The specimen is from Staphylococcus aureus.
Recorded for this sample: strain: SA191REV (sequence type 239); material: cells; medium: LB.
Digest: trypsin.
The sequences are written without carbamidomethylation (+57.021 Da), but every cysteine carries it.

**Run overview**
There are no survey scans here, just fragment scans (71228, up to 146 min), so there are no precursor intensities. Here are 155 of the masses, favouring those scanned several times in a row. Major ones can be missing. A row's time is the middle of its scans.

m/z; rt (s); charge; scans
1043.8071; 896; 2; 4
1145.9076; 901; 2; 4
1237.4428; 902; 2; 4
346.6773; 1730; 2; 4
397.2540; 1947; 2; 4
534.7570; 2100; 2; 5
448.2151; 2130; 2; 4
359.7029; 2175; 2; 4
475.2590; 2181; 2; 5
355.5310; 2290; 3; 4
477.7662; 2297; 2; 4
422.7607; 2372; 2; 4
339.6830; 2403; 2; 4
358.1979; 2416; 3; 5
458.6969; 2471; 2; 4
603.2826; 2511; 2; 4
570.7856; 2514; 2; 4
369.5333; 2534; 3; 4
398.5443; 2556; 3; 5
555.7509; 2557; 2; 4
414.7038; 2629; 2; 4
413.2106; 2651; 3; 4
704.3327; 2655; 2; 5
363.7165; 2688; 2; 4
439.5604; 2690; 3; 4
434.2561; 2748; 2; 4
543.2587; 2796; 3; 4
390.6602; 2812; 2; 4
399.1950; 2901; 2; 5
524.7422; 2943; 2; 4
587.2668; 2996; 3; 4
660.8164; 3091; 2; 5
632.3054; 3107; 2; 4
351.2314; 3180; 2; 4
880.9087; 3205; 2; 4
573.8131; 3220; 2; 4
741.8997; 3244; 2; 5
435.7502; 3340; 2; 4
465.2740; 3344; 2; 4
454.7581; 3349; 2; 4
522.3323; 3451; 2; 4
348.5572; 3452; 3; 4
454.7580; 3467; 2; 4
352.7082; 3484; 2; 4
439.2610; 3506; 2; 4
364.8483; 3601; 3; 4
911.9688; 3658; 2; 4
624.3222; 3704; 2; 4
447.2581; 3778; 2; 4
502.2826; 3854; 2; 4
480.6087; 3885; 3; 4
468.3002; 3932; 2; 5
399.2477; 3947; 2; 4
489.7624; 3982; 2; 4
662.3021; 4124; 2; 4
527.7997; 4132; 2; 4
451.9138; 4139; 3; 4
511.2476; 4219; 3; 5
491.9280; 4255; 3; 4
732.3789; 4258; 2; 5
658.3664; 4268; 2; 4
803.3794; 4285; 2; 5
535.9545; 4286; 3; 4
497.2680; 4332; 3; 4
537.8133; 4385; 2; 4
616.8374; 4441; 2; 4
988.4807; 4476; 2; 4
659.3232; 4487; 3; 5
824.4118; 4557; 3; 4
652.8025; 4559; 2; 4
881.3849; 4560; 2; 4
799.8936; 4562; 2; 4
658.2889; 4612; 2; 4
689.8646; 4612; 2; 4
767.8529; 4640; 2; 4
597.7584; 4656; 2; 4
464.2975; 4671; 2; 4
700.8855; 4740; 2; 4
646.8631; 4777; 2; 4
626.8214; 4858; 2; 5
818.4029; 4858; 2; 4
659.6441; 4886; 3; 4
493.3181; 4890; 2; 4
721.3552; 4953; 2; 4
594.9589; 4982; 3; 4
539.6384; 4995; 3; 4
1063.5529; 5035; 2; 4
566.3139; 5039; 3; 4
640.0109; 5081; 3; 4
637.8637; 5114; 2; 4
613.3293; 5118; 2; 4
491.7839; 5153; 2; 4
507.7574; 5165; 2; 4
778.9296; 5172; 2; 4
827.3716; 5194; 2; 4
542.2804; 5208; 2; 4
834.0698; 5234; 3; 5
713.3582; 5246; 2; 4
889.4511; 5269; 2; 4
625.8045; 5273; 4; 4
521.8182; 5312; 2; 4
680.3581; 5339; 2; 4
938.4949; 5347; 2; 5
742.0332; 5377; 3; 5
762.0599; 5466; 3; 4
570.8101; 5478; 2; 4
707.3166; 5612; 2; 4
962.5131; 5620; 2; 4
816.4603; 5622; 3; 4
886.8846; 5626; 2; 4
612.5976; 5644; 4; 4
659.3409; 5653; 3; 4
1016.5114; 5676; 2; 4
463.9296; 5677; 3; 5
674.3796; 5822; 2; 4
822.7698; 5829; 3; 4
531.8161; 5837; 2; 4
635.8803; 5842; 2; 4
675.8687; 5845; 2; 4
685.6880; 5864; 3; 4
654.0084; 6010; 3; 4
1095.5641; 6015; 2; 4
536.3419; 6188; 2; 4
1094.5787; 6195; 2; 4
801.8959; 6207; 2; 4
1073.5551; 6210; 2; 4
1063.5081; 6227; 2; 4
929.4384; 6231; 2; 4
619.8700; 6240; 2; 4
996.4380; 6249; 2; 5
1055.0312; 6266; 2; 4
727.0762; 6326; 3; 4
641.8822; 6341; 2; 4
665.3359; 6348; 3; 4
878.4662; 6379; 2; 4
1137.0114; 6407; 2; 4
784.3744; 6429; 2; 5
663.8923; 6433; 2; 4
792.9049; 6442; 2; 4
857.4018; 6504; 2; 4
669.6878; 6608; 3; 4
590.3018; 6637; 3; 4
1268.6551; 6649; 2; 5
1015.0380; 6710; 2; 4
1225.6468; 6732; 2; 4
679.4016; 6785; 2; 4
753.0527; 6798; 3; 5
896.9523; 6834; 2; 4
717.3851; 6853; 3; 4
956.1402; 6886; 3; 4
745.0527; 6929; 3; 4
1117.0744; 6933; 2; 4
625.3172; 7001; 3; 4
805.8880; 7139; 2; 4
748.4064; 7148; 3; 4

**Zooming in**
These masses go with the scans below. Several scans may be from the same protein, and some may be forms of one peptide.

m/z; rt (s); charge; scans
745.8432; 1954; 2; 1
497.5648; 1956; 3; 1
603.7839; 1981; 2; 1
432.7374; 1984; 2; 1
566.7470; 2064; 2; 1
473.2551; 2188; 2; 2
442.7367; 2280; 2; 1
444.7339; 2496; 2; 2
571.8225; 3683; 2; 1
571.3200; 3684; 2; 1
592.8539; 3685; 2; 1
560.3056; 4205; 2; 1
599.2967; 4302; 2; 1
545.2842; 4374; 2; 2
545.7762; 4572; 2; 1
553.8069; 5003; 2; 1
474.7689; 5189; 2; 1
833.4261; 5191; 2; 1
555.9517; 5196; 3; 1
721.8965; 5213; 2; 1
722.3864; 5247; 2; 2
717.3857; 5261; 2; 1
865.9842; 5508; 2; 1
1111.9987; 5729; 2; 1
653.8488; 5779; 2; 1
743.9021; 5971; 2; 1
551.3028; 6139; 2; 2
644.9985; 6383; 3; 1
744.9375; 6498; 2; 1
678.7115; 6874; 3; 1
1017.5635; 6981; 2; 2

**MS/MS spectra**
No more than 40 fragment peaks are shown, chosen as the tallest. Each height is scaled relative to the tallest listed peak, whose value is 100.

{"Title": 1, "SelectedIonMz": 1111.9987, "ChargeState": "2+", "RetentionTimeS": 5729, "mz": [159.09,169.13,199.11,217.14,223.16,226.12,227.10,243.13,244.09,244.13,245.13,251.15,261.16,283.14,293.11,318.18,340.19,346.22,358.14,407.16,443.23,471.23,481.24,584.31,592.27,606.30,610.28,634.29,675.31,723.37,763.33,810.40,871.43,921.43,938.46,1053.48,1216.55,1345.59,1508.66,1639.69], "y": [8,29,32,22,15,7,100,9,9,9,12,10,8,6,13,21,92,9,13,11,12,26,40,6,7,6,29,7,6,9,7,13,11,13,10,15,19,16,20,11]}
Possible identities: {"IMPELMYEYDQSIEYGNK": "high, 99%"}
From: Ribosome-binding factor A (rbfA, P65966)
Assignments:
int. PE-CO: 199.11
a2: 217.14
int. PE: 227.10
int. EL: 243.13
int. DQ: 244.09
y2-NH3: 244.13
b2: 245.13
y2: 261.16
int. YE: 293.11
y3: 318.18
int. PEL: 340.19
int. MPE: 358.14
int. YDQ: 407.16
a4: 443.23
b4: 471.23
y4: 481.24
b5: 584.31
y5-H2O: 592.27
y5: 610.28
int. PELMY: 634.29
y6: 723.37
int. PELMYE: 763.33
y7: 810.40
y8-NH3: 921.43
y8: 938.46
y9: 1053.48
y10: 1216.55
y11: 1345.59
y12: 1508.66
y13: 1639.69

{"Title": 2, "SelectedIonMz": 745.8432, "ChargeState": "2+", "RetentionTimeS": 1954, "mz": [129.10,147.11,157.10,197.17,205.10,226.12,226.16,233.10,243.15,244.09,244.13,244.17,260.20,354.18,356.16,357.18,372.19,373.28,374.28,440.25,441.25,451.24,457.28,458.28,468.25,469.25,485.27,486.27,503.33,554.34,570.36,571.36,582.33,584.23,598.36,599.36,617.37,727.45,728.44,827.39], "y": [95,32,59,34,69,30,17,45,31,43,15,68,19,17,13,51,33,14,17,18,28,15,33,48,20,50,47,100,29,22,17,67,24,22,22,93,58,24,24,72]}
Possible identities: {"TMTSDKPEDNQPK": "fairly high, 90%"}
From: Lytic regulatory protein (Q9ZB00)
Assignments:
y1-H2O: 129.10
y1: 147.11
a2: 205.10
y2-H2O: 226.16
b2: 233.10
y2: 244.17
int. PEDNQ: 584.23
y7: 827.39

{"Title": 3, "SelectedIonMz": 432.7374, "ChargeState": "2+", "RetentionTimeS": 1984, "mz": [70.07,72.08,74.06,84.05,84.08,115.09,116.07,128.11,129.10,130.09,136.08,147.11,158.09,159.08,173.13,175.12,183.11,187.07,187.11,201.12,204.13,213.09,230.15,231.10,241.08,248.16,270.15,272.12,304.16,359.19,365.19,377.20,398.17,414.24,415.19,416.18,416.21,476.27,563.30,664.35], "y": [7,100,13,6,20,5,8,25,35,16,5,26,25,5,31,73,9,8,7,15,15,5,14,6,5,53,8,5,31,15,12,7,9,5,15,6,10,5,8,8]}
Possible identities: {"VTTSVETK": "high, 99%"}
From: Lytic regulatory protein (Q9ZB00)
Assignments:
immonium V: 72.08
immonium T: 74.06
immonium E-H2O: 84.05
immonium K-NH3: 84.08
y1-H2O: 129.10
y1-NH3: 130.09
y1: 147.11
a2: 173.13
b2-H2O: 183.11
int. SV: 187.11
b2: 201.12
int. ET-H2O: 213.09
y2-H2O: 230.15
int. ET: 231.10
y2: 248.16
y3-H2O: 359.19
y3: 377.20
y4: 476.27
y5: 563.30
y6: 664.35

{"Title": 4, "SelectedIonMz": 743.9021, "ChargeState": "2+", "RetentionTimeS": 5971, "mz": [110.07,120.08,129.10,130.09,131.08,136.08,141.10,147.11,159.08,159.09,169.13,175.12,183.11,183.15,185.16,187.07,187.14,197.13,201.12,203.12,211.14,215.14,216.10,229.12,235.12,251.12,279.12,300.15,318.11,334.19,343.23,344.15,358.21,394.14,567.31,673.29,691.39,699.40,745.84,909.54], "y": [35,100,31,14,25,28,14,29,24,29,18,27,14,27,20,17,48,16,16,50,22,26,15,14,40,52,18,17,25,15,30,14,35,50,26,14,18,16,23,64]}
Possible identities: {"FMDALPILNEPVK": "high, 99%"}
From: Purine nucleosidase (rihB, A0A8G2M937)
Assignments:
immonium F: 120.08
y1-H2O: 129.10
y1-NH3: 130.09
y1: 147.11
a2: 251.12
b2: 279.12
int. DAL: 300.15
int. MDA: 318.11
y3: 343.23
b3: 394.14
int. PILNE: 567.31
y6: 699.40
y8: 909.54

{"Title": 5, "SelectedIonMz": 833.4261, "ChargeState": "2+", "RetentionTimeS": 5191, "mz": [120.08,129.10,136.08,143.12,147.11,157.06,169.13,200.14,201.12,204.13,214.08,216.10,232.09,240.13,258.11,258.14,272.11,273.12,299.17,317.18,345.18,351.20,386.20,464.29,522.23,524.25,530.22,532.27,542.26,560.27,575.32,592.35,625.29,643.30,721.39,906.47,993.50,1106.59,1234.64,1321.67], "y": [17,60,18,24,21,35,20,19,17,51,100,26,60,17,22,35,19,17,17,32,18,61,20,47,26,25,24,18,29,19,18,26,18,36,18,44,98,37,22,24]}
Possible identities: {"SSGLSGAISGGAEQLFGK": "high, 99%"}
From: Probable protein-export membrane protein SecG (secG, Q99VK3)
Assignments:
immonium F: 120.08
y1-H2O: 129.10
y1: 147.11
b2-H2O: 157.06
int. LS: 201.12
y2: 204.13
b3-H2O: 214.08
int. SGA: 216.10
b3: 232.09
int. SGL-H2O: 240.13
int. EQ: 258.11
int. SGL: 258.14
int. SGGA: 273.12
a4: 317.18
b4: 345.18
y3: 351.20
y4: 464.29
a7: 532.27
b7-H2O: 542.26
b7: 560.27
y5-NH3: 575.32
y5: 592.35
y6: 721.39
y9: 906.47
y10: 993.50
y11: 1106.59
y13: 1234.64
y14: 1321.67

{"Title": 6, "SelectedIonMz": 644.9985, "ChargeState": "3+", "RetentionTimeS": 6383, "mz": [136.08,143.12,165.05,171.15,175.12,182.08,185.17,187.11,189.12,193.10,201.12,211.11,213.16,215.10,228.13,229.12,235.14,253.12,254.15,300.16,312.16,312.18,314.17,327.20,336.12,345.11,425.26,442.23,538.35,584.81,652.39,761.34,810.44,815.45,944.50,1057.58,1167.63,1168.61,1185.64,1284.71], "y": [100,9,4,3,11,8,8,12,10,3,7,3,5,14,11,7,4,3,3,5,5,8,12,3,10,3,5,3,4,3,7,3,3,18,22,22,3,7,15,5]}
Possible identities: {"DGYVDVVQLEYNLLHR": "high, 99%"}
From: Aldo-keto reductase (iolS, A0A0U1MF10)
Assignments:
immonium Y: 136.08
y1: 175.12
int. VD-CO: 187.11
int. VD: 215.10
int. VQ: 228.13
y2: 312.18
int. VDV: 314.17
int. VVQ: 327.20
b3: 336.12
y3: 425.26
int. DVVQ: 442.23
y4: 538.35
y9-NH3 2+: 584.81
y5: 652.39
y6: 815.45
y7: 944.50
y8: 1057.58
y9-H2O: 1167.63
y9-NH3: 1168.61
y9: 1185.64
y10: 1284.71

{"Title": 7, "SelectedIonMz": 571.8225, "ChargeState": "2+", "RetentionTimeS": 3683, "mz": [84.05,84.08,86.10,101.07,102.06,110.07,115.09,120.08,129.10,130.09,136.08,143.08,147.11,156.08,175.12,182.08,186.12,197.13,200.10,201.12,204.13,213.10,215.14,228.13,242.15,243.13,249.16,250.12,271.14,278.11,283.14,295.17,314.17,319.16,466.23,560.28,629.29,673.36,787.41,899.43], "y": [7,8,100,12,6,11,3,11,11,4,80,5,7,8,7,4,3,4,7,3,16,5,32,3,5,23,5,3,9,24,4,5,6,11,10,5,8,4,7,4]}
Possible identities: {"AGIINIEQQR with an M+1 precursor": "fairly high, 85%", "something else": "very low, 15%"}
From: Segregation and condensation protein A (scpA, P60223)
Assignments:
immonium E-H2O: 84.05
immonium L/I: 86.10
a2: 101.07
immonium E: 102.06
y1: 175.12
b3: 242.15
y4: 560.28
y5: 673.36
y6: 787.41

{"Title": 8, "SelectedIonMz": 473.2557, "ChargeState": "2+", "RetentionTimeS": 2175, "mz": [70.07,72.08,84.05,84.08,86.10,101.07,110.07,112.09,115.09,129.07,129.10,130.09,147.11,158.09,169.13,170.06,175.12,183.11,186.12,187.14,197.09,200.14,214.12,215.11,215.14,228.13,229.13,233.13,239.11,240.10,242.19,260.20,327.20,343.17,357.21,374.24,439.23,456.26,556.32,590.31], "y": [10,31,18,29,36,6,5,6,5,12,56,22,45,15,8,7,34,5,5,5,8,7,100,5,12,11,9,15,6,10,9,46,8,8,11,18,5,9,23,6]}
Possible identities: {"QQVENSLK": "low, 60%", "something else": "low, 40%"}
From: Aldo-keto reductase (iolS, A0A0U1MF10), if the peptide is right
Assignments:
immonium V: 72.08
immonium E-H2O: 84.05
immonium K-NH3: 84.08
immonium L/I: 86.10
a1: 101.07
y1-H2O: 129.10
y1-NH3: 130.09
y1: 147.11
a2: 229.13
b2-H2O: 239.11
b2-NH3: 240.10
y2-H2O: 242.19
y2: 260.20
y5: 590.31

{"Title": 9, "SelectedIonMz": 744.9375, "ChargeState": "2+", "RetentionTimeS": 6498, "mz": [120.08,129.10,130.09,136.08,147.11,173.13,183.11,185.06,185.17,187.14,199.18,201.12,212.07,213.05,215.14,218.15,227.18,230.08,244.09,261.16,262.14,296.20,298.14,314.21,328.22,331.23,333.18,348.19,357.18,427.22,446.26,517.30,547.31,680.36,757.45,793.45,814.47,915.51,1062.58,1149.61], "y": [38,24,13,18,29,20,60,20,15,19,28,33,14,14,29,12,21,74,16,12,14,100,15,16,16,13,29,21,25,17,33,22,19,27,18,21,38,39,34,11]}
Possible identities: {"VTLLFTGPLTDLAK": "high, 99%"}
From: Purine nucleosidase (rihB, A0A8G2M937)
Assignments:
immonium F: 120.08
y1-H2O: 129.10
y1-NH3: 130.09
y1: 147.11
a2: 173.13
b2-H2O: 183.11
int. TL-CO: 187.14
int. LL-CO: 199.18
b2: 201.12
int. TL: 215.14
y2: 218.15
int. LL: 227.18
int. LF: 261.16
b3-H2O: 296.20
b3: 314.21
int. TLL: 328.22
y3: 331.23
int. PLTD: 427.22
y4: 446.26
y5: 547.31
y7: 757.45
y8: 814.47
y9: 915.51
y10: 1062.58

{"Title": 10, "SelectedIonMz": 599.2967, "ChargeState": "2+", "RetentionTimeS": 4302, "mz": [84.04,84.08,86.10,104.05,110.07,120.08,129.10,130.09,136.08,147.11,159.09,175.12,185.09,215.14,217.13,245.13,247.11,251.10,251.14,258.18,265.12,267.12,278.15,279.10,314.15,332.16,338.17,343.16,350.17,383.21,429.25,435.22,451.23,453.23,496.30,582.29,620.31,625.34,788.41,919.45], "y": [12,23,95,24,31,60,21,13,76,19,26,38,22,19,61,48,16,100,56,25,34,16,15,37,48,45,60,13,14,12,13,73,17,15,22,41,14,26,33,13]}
Possible identities: {"EYTAILNDMK": "fairly high, 90%"}
From: Segregation and condensation protein A (scpA, P60223)
Assignments:
immonium E-H2O: 84.04
immonium K-NH3: 84.08
immonium L/I: 86.10
immonium M: 104.05
y1-H2O: 129.10
y1-NH3: 130.09
immonium Y: 136.08
y1: 147.11
a2: 265.12
y2: 278.15
int. LND: 343.16
y8 2+: 453.23
y5: 620.31

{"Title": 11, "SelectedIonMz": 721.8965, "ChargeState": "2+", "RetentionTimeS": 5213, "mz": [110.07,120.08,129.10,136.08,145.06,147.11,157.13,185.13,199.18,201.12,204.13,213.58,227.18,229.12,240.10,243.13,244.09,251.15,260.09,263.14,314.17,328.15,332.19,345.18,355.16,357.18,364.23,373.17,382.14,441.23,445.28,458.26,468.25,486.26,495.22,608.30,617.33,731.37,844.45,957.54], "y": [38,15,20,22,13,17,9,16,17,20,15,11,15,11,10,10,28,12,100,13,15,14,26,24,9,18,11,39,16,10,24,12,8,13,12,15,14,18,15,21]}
Possible identities: {"SGDLILLNGDLGAGK": "high, 99%"}
From: tRNA threonylcarbamoyladenosine biosynthesis protein TsaE (tsaE, A0A6K2T958)
Assignments:
y1-H2O: 129.10
b2: 145.06
y1: 147.11
int. LI-CO: 199.18
int. DL-CO: 201.12
y2: 204.13
int. LI: 227.18
int. DL: 229.12
b3: 260.09
y4: 332.19
a4: 345.18
b4-H2O: 355.16
int. DLGA: 357.18
b4: 373.17
y5: 445.28
a5: 458.26
b5-H2O: 468.25
b5: 486.26
y7: 617.33
y8: 731.37
y9: 844.45
y10: 957.54

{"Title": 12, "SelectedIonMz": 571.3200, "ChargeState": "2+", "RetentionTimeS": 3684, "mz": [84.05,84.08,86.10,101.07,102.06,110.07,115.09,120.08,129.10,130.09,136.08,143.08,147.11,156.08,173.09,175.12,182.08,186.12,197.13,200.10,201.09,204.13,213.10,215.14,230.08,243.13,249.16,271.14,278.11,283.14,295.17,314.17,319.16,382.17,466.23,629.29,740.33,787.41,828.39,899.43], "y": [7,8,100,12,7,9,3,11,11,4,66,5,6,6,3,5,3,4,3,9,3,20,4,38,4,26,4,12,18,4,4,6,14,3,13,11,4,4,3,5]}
Possible identities: {"AGIINIEQQR": "low, 60%", "something else": "low, 40%"}
From: Segregation and condensation protein A (scpA, P60223), if the peptide is right
Assignments:
immonium E-H2O: 84.05
immonium L/I: 86.10
a2: 101.07
immonium E: 102.06
y1: 175.12
y6: 787.41
Another precursor seems to contribute: IEAAQYFDGK/2 at m/z 571.28, with y1 147.11, y2 204.13, b2 243.13, b3 314.17, y3 319.16, y4 466.23, y5 629.29, y7 828.39, y8 899.43

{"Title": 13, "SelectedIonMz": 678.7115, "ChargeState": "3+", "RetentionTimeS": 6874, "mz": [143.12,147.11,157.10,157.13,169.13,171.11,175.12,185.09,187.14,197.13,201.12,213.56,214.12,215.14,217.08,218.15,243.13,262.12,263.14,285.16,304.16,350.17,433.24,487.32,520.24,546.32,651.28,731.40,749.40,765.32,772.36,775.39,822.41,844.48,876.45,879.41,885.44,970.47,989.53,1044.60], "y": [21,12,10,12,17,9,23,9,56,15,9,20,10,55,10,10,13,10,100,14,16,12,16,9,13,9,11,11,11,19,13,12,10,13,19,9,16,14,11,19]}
Possible identities: {"VGFITITDVVLTNDLSQAK": "high, 99%"}
From: Ribosome-binding factor A (rbfA, P65966)
Assignments:
y1: 147.11
b2: 157.10
y2-NH3: 201.12
y2: 218.15
b3: 304.16
y4: 433.24
y5: 546.32
y7: 775.39
y8: 876.45
y9: 989.53
Another precursor seems to contribute: NQITHIDFLAINMSEER/3 at m/z 677.67, with y1 175.12, y4 520.24, y5 651.28, y6 765.32, b7 822.41

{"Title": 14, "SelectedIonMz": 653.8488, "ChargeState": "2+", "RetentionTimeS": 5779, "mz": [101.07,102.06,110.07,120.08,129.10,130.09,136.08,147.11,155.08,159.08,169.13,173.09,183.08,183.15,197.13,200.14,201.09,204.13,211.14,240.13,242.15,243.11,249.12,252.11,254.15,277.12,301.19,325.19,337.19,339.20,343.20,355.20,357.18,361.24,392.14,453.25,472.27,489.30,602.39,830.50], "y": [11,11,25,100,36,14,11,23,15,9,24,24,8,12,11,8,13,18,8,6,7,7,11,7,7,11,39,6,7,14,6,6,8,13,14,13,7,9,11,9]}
Possible identities: {"EAFEDIIQTLK": "high, 99%"}
From: Purine nucleosidase (rihB, A0A8G2M937)
Assignments:
immonium Q: 101.07
a1: 102.06
immonium F: 120.08
y1-H2O: 129.10
y1-NH3: 130.09
y1: 147.11
a2: 173.09
b2-H2O: 183.08
b2: 201.09
int. IQ: 242.15
int. FE-CO: 249.12
int. FE: 277.12
int. IQT-H2O: 325.19
int. IQT: 343.20
y3: 361.24
int. FED: 392.14
y4-NH3: 472.27
y4: 489.30
y5: 602.39
y7: 830.50

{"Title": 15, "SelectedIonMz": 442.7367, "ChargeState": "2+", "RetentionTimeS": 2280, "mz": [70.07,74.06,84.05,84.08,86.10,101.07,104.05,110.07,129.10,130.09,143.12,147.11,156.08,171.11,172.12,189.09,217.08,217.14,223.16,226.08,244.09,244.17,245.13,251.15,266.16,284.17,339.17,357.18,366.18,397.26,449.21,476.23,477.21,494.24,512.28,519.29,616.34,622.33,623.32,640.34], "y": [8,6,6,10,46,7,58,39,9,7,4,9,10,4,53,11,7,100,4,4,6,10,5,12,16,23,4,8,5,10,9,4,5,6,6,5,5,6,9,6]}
Possible identities: {"MIQDLHK": "high, 99%"}
From: Ribosome-binding factor A (rbfA, P65966)
Assignments:
immonium Q-NH3: 84.05
immonium K-NH3: 84.08
immonium L/I: 86.10
immonium Q: 101.07
immonium M: 104.05
immonium H: 110.07
y1-H2O: 129.10
y1-NH3: 130.09
y1: 147.11
a2: 217.14
int. LH-CO: 223.16
int. QD: 244.09
b2: 245.13
int. LH: 251.15
y2-H2O: 266.16
y2: 284.17
int. IQD: 357.18
int. DLH: 366.18
y3: 397.26
int. QDLH: 494.24
y4: 512.28
y5-H2O: 622.33
y5-NH3: 623.32
y5: 640.34

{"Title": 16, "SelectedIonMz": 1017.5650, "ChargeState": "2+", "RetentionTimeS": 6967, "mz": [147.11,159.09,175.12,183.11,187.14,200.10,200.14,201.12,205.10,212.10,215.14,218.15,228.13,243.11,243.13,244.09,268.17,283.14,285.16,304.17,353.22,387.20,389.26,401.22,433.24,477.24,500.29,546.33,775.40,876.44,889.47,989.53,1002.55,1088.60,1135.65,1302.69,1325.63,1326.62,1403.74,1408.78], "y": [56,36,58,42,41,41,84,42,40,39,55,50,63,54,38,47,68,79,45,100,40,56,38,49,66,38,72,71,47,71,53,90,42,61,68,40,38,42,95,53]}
Same neutral mass as scan 13, in a different charge state, but 2 min later. Shared peaks include that scan's b3, y1, y2, y4, y5, y7, y8 and y9.
Possible identities: {"VGFITITDVVLTNDLSQAK": "fairly high, 90%"}
From: Ribosome-binding factor A (rbfA, P65966)
Assignments:
y1: 147.11
y2-H2O: 200.14
y2-NH3: 201.12
y2: 218.15
b3: 304.17
y4: 433.24
b5-H2O: 500.29
y5: 546.33
y7: 775.40
y8: 876.44
y9: 989.53
y10: 1088.60
y12: 1302.69
y13: 1403.74

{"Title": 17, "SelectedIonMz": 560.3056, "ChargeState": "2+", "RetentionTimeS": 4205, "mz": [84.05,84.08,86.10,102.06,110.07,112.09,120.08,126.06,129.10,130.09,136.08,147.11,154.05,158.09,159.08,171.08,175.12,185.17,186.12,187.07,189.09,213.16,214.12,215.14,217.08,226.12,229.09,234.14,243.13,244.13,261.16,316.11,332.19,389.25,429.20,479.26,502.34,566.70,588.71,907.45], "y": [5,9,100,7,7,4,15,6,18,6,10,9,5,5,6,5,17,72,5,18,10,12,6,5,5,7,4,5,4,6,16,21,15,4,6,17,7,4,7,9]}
Possible identities: {"LVGEEIFANK": "high, 99%"}
From: SAP domain-containing protein (NCTC7972_02569, A0A8G2I0M6)
Assignments:
immonium E-H2O: 84.05
immonium K-NH3: 84.08
immonium L/I: 86.10
immonium E: 102.06
immonium F: 120.08
y1-H2O: 129.10
y1-NH3: 130.09
y1: 147.11
int. GE-CO: 159.08
a2: 185.17
int. GE: 187.07
b2: 213.16
int. EI-CO: 215.14
int. EI: 243.13
y2-NH3: 244.13
y2: 261.16
int. GEE: 316.11
y3: 332.19
int. GEEI: 429.20
y4: 479.26
y8: 907.45

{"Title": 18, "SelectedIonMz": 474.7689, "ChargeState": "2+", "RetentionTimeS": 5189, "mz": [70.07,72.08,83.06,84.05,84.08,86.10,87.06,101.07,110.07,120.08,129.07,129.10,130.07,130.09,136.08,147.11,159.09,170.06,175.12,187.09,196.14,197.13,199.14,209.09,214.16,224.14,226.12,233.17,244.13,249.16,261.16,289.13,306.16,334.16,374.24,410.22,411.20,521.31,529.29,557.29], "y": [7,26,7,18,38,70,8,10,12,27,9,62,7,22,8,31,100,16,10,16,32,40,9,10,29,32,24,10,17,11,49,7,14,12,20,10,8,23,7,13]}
Possible identities: {"QLWFLNK": "high, 99%"}
From: Membrane protein (QU38_04760, A0AA40JNT3)
Assignments:
immonium Q-NH3: 84.05
immonium K-NH3: 84.08
immonium L/I: 86.10
immonium N: 87.06
a1: 101.07
immonium F: 120.08
y1-H2O: 129.10
y1-NH3: 130.09
y1: 147.11
immonium W: 159.09
a2: 214.16
b2-H2O: 224.14
y2-NH3: 244.13
y2: 261.16
int. WF-CO: 306.16
int. WF: 334.16
y3: 374.24
b3-H2O: 410.22
b3-NH3: 411.20
y4: 521.31
b4-H2O: 557.29

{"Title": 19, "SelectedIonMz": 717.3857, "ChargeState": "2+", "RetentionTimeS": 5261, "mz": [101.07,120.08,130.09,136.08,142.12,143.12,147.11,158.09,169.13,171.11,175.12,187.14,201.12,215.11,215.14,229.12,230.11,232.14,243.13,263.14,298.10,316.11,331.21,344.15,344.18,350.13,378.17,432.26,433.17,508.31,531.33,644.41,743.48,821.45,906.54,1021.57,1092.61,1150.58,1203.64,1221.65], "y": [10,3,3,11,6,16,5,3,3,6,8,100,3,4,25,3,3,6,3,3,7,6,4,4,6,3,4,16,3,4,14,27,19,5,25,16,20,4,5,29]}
Possible identities: {"GLIDDVNAQTFIK": "fairly high, 90%"}
From: Membrane protein (NCTC5664_03978, A0A380E4K8)
Assignments:
immonium Q: 101.07
immonium F: 120.08
y1-NH3: 130.09
a2: 143.12
y1: 147.11
b2: 171.11
y4: 508.31
y7: 821.45
y10: 1150.58

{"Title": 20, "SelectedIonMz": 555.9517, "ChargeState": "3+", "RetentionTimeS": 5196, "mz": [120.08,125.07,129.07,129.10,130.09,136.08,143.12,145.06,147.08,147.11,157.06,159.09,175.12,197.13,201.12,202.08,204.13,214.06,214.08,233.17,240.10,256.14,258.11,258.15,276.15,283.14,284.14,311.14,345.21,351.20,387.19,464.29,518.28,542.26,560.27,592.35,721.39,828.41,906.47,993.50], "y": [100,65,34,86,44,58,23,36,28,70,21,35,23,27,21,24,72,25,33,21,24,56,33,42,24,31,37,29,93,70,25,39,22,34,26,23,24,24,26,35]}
Same neutral mass as scan 5, at another charge and at about the same time. Recurring here: that scan's y1, y2, y3, y4, y5, y6, y9 and y10.
Possible identities: {"SSGLSGAISGGAEQLFGK": "high, 99%"}
From: Probable protein-export membrane protein SecG (secG, Q99VK3)
Assignments:
immonium F: 120.08
int. GA: 129.07
y1-H2O: 129.10
y1-NH3: 130.09
int. SG: 145.06
a2: 147.08
y1: 147.11
b2-H2O: 157.06
int. LS: 201.12
int. SGG: 202.08
y2: 204.13
b3-H2O: 214.08
int. EQ-H2O: 240.10
int. EQ: 258.11
int. SGL: 258.15
y3: 351.20
y4: 464.29
b7-H2O: 542.26
b7: 560.27
y5: 592.35
y6: 721.39
y9: 906.47
y10: 993.50

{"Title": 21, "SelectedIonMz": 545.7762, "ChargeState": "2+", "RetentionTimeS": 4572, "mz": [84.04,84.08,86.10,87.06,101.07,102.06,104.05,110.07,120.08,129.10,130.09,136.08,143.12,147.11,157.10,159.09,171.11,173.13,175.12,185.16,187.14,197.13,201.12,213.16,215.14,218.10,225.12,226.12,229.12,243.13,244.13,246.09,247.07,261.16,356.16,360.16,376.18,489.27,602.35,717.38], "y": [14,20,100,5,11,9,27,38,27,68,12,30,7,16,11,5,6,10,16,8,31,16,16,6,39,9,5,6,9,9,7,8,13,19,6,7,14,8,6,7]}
Possible identities: {"ELMDIIN[Deamidated]NK": "fairly high, 95%"}
From: Ribosome-binding factor A (rbfA, P65966)
Assignments:
immonium E-H2O: 84.04
immonium K-NH3: 84.08
immonium L/I: 86.10
immonium N: 87.06
a1: 102.06
immonium M: 104.05
y1-H2O: 129.10
y1-NH3: 130.09
y1: 147.11
int. DI-CO: 201.12
a2: 215.14
b2-H2O: 225.12
int. DI: 229.12
b2: 243.13
y2-NH3: 244.13
int. MD: 247.07
y2: 261.16
b3-H2O: 356.16
int. LMD: 360.16
y3: 376.18
y4: 489.27
y5: 602.35
y6: 717.38

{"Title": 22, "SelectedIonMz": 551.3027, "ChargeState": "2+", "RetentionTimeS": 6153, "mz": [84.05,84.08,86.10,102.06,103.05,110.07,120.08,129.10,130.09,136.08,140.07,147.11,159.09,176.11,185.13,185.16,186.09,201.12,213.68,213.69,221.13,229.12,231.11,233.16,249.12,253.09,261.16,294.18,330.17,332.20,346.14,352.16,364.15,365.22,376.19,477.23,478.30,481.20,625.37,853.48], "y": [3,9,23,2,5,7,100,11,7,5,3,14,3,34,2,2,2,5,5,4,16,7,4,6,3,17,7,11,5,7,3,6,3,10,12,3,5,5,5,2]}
Possible identities: {"FTDLFIAFK": "high, 99%"}
From: Lytic regulatory protein (Q9ZB00)
Assignments:
immonium K-NH3: 84.08
immonium L/I: 86.10
immonium F: 120.08
y1-H2O: 129.10
y1-NH3: 130.09
y1: 147.11
int. IA: 185.13
int. DL-CO: 201.12
a2: 221.13
int. DL: 229.12
b2-H2O: 231.11
int. LF-CO: 233.16
b2: 249.12
int. LF: 261.16
y2: 294.18
int. TDL: 330.17
int. FIA: 332.20
b3-H2O: 346.14
b3: 364.15
y3: 365.22
int. DLF: 376.19
b4: 477.23
y4: 478.30
y5: 625.37
y7: 853.48

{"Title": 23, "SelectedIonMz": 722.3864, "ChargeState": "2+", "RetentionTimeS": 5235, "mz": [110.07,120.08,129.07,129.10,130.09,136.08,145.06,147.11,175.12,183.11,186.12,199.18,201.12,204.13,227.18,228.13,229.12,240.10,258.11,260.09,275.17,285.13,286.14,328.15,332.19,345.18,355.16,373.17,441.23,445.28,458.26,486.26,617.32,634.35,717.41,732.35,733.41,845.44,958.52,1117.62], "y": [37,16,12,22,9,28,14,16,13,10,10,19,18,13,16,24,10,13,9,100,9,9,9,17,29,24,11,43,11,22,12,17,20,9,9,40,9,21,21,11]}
Compared with scan 11, this peptide measures about 0.98 Da heavier. The peaks in common include that scan's b3, b4, b5, y1, y2, y4, y5 and y7. Shifted by that mass: that scan's y8 to 732.35, y9 to 845.44, y10 to 958.52.
Possible identities: {"SGDLILLN[Deamidated]GDLGAGK": "high, 99%"}
From: tRNA threonylcarbamoyladenosine biosynthesis protein TsaE (tsaE, A0A6K2T958)
Assignments:
int. GA: 129.07
y1-H2O: 129.10
y1-NH3: 130.09
b2: 145.06
y1: 147.11
y2-H2O: 186.12
int. LI-CO: 199.18
int. DL-CO: 201.12
y2: 204.13
int. LI: 227.18
int. DL: 229.12
b3: 260.09
y3: 275.17
int. GDL: 286.14
y4: 332.19
a4: 345.18
b4-H2O: 355.16
b4: 373.17
y5: 445.28
a5: 458.26
b5: 486.26
y7: 617.32
y8: 732.35
y9: 845.44
y10: 958.52

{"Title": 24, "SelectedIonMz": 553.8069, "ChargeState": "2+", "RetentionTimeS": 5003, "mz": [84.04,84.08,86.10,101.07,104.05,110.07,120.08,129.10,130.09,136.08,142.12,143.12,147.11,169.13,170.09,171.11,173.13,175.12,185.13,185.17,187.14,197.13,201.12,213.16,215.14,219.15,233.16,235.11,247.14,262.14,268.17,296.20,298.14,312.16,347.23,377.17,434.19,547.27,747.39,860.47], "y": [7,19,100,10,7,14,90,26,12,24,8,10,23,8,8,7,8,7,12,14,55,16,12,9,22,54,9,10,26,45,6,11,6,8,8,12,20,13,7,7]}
Possible identities: {"VFLTVLGN[Deamidated]DK": "high, 99%"}
From: Ribosome-binding factor A (rbfA, P65966)
Assignments:
immonium K-NH3: 84.08
immonium L/I: 86.10
immonium F: 120.08
y1-H2O: 129.10
y1-NH3: 130.09
int. LG-CO: 143.12
y1: 147.11
int. LG: 171.11
int. TV-CO: 173.13
int. VL-CO: 185.17
int. LT-CO: 187.14
int. LT-H2O: 197.13
int. TV: 201.12
int. VL: 213.16
int. LT: 215.14
a2: 219.15
b2: 247.14
y2: 262.14
y3: 377.17
y4: 434.19
y5: 547.27
y7: 747.39
y8: 860.47

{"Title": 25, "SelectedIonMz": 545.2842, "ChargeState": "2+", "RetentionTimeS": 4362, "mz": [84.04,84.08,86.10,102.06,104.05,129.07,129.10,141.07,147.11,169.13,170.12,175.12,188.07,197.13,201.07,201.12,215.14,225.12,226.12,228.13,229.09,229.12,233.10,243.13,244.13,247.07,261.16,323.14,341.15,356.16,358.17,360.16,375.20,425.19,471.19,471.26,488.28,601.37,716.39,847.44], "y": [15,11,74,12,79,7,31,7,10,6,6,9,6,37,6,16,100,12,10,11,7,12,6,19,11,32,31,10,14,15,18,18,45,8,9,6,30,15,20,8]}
Against scan 21, the neutral mass is about 0.98 Da lighter. The peaks in common include that scan's b2, y1 and y2. Shifted by that mass: that scan's y3 to 375.20, y4 to 488.28, y5 to 601.37, y6 to 716.39.
Possible identities: {"ELMDIINNK": "high, 99%"}
From: Ribosome-binding factor A (rbfA, P65966)
Assignments:
immonium E-H2O: 84.04
immonium K-NH3: 84.08
immonium L/I: 86.10
a1: 102.06
immonium M: 104.05
y1-H2O: 129.10
y1: 147.11
int. DI-CO: 201.12
a2: 215.14
b2-H2O: 225.12
int. IN: 228.13
int. NN: 229.09
int. DI: 229.12
b2: 243.13
y2-NH3: 244.13
int. MD: 247.07
y2: 261.16
b3-H2O: 356.16
y3-NH3: 358.17
int. LMD: 360.16
y3: 375.20
b4-H2O: 471.19
y4-NH3: 471.26
y4: 488.28
y5: 601.37
y6: 716.39
y7: 847.44

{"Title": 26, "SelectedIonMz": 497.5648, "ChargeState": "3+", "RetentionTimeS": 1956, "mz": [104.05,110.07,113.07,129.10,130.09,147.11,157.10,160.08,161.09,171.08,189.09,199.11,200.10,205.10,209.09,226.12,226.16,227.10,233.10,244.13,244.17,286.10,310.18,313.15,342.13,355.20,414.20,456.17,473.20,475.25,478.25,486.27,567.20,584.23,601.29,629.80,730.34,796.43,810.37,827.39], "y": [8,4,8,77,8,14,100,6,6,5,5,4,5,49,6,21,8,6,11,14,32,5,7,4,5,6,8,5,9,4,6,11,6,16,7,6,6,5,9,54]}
The same neutral mass as scan 2, at another charge and at about the same time. Recurring here: scan 2's b2, y1, y2 and y7.
Possible identities: {"TMTSDKPEDNQPK": "high, 99%"}
From: Lytic regulatory protein (Q9ZB00)
Assignments:
immonium M: 104.05
y1-H2O: 129.10
y1-NH3: 130.09
y1: 147.11
int. TS-CO: 161.09
int. TS-H2O: 171.08
int. TS: 189.09
int. PE-CO: 199.11
a2: 205.10
int. PE-H2O: 209.09
int. QP: 226.12
y2-H2O: 226.16
int. PE: 227.10
b2: 233.10
int. DK: 244.13
y2: 244.17
int. PED: 342.13
y3-NH3: 355.20
y7 2+: 414.20
int. PEDN: 456.17
y8 2+: 478.25
y4: 486.27
int. PEDNQ: 584.23
y5: 601.29
y11 2+: 629.80
y6: 730.34
y7-NH3: 810.37
y7: 827.39

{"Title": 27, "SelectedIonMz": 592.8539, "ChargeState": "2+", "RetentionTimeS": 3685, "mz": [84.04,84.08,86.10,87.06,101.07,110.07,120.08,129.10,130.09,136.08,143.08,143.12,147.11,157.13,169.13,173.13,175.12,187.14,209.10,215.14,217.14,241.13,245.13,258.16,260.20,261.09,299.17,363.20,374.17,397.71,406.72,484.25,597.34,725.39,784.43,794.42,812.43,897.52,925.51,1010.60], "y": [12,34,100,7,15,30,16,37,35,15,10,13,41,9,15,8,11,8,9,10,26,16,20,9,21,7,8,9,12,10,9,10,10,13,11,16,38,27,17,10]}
Possible identities: {"TRPELQSILK": "high, 99%"}
From: SAP domain-containing protein (NCTC7972_02569, A0A8G2I0M6)
Assignments:
immonium E-H2O: 84.04
immonium K-NH3: 84.08
immonium L/I: 86.10
immonium Q: 101.07
y1-H2O: 129.10
y1-NH3: 130.09
y1: 147.11
b2-NH3: 241.13
b2: 258.16
y2: 260.20
b5 2+: 299.17
b6 2+: 363.20
b7-H2O 2+: 397.71
b7 2+: 406.72
b4: 484.25
b5: 597.34
b6: 725.39
a7: 784.43
b7-H2O: 794.42
b7: 812.43
a8: 897.52
b8: 925.51

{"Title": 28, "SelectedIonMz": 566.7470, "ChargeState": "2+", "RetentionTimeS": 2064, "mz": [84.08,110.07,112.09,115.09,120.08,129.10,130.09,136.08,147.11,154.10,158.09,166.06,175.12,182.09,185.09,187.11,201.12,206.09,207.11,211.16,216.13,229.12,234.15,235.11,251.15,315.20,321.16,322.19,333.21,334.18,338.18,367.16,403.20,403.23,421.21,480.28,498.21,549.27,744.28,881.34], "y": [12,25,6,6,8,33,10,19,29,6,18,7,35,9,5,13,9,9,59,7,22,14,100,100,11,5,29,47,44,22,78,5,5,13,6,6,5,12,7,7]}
Possible identities: {"LHHMDCYR with an M+1 precursor": "high, 98%"}
From: tRNA threonylcarbamoyladenosine biosynthesis protein TsaE (tsaE, A0A6K2T958)
Assignments:
immonium H: 110.07
immonium R-NH3: 112.09
immonium Y: 136.08
y1-NH3: 158.09
y1: 175.12
b2: 251.15
y2-NH3: 321.16
y2: 338.18
y3: 498.21
y5: 744.28
y6: 881.34

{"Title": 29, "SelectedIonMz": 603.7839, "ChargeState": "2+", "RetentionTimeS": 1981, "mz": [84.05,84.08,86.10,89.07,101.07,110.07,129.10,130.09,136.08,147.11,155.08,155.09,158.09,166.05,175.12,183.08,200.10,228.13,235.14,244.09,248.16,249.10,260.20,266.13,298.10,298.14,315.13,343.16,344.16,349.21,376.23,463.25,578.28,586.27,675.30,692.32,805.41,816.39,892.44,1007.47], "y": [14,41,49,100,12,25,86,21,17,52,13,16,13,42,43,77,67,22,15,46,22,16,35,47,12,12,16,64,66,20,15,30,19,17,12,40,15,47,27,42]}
Possible identities: {"AQDSLNDNTTK": "high, 99%"}
From: Lytic regulatory protein (Q9ZB00)
Assignments:
immonium Q-NH3: 84.05
immonium K-NH3: 84.08
immonium L/I: 86.10
immonium Q: 101.07
y1-H2O: 129.10
y1-NH3: 130.09
y1: 147.11
b2-NH3: 183.08
b2: 200.10
y2: 248.16
b3-NH3: 298.10
b3: 315.13
int. LND: 343.16
y3: 349.21
y4: 463.25
y5: 578.28
y6-NH3: 675.30
y6: 692.32
y7: 805.41
y8: 892.44
y9: 1007.47

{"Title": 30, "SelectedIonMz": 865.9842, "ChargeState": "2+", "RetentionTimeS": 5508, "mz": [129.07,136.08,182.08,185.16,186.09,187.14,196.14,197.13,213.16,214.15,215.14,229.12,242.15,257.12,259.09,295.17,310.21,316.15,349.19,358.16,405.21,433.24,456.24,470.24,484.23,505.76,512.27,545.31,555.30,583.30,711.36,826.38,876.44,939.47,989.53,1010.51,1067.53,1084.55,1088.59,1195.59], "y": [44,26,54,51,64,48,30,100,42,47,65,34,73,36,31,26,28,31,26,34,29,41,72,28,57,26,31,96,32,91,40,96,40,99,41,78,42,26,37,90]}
Against scan 13, the neutral mass is about 303.16 Da lighter. The peaks in common include that scan's y4, y8 and y9.
Possible identities: {"ITITDVVLTNDLSQAK": "fairly high, 90%"}
From: Ribosome-binding factor A (rbfA, P65966)
Assignments:
a2: 187.14
b2-H2O: 197.13
b2: 215.14
b3-H2O: 310.21
int. TDV: 316.15
y4: 433.24
y8: 876.44
y9: 989.53
y10: 1088.59

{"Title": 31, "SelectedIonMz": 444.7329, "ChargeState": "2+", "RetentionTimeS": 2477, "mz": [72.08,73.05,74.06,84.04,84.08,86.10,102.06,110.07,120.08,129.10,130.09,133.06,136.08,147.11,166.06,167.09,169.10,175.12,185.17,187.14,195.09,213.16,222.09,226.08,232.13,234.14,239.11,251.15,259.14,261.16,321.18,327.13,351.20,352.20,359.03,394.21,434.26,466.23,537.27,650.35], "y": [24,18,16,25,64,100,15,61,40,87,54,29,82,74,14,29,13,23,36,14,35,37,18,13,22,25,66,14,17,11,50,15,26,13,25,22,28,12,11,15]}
Possible identities: {"THLAN[Deamidated]GFK": "high, 98%"}
From: Lytic regulatory protein (Q9ZB00)
Assignments:
a1: 74.06
immonium K-NH3: 84.08
immonium L/I: 86.10
immonium H: 110.07
immonium F: 120.08
y1-H2O: 129.10
y1-NH3: 130.09
y1: 147.11
b2: 239.11
y3: 351.20
b3: 352.20
y7 2+: 394.21
y4: 466.23
y5: 537.27
y6: 650.35

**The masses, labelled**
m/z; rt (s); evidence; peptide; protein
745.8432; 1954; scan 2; TMTSDKPEDNQPK; Lytic regulatory protein (Q9ZB00)
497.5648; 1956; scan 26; TMTSDKPEDNQPK; Lytic regulatory protein (Q9ZB00)
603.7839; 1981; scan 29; AQDSLNDNTTK; Lytic regulatory protein (Q9ZB00)
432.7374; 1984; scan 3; VTTSVETK; Lytic regulatory protein (Q9ZB00)
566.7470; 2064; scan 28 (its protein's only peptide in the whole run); LHHMDCYR with an M+1 precursor; tsaE (rests on one peptide)
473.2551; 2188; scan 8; QQVENSLK (uncertain); iolS, if the peptide is right
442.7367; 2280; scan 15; MIQDLHK; rbfA
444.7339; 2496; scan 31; THLAN[Deamidated]GFK; Lytic regulatory protein (Q9ZB00)
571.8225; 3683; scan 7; AGIINIEQQR with an M+1 precursor; scpA
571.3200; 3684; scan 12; AGIINIEQQR (uncertain); scpA, if the peptide is right
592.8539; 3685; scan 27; TRPELQSILK; SAP domain-containing protein (A0A8G2I0M6)
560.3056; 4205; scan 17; LVGEEIFANK; SAP domain-containing protein (A0A8G2I0M6)
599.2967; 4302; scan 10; EYTAILNDMK; scpA
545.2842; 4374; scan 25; ELMDIINNK; rbfA
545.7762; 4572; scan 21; ELMDIIN[Deamidated]NK; rbfA
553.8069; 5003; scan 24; VFLTVLGN[Deamidated]DK; rbfA
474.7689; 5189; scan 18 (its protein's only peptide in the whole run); QLWFLNK; Membrane protein (A0AA40JNT3) (rests on one peptide)
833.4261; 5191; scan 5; SSGLSGAISGGAEQLFGK; secG
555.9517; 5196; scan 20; SSGLSGAISGGAEQLFGK; secG
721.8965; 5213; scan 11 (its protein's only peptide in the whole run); SGDLILLNGDLGAGK; tsaE (rests on one peptide)
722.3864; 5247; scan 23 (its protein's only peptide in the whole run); SGDLILLN[Deamidated]GDLGAGK; tsaE (rests on one peptide)
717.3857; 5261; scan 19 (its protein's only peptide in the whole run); GLIDDVNAQTFIK; Membrane protein (A0A380E4K8) (rests on one peptide)
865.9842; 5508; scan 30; ITITDVVLTNDLSQAK; rbfA
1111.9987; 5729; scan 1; IMPELMYEYDQSIEYGNK; rbfA
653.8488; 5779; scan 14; EAFEDIIQTLK; rihB
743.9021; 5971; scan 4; FMDALPILNEPVK; rihB
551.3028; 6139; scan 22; FTDLFIAFK; Lytic regulatory protein (Q9ZB00)
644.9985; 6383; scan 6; DGYVDVVQLEYNLLHR; iolS
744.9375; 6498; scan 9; VTLLFTGPLTDLAK; rihB
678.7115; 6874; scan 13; VGFITITDVVLTNDLSQAK; rbfA
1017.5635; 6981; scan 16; VGFITITDVVLTNDLSQAK; rbfA

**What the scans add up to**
- Scans 1, 13, 15, 16, 21, 24, 25 and 30: 6 peptides of Ribosome-binding factor A (rbfA, P65966). These scans cover residues 16-24, 30-58, 86-103 and 107-113 of its 116 residues.
- Scans 2, 3, 22, 26, 29 and 31: 5 peptides of Lytic regulatory protein (Q9ZB00). These scans cover residues 110-118, 218-225, 336-343 and 347-370 of its 370 residues.
- Scans 4, 9 and 14: 3 peptides of Purine nucleosidase (rihB, A0A8G2M937). These scans cover residues 84-96, 106-116 and 122-135 of its 313 residues.
- Scans 7 and 10: 2 peptides of Segregation and condensation protein A (scpA, P60223). These scans cover residues 102-111 and 218-227 of its 243 residues. Scan 12 may belong here too.
- Scans 11, 23 and 28: 2 peptides of tRNA threonylcarbamoyladenosine biosynthesis protein TsaE (tsaE, A0A6K2T958). These scans cover residues 34-48 and 83-90 of its 164 residues.
- Scans 17 and 27: 2 peptides of SAP domain-containing protein (NCTC7972_02569, A0A8G2I0M6). These scans cover residues 18-27 and 63-72 of its 378 residues.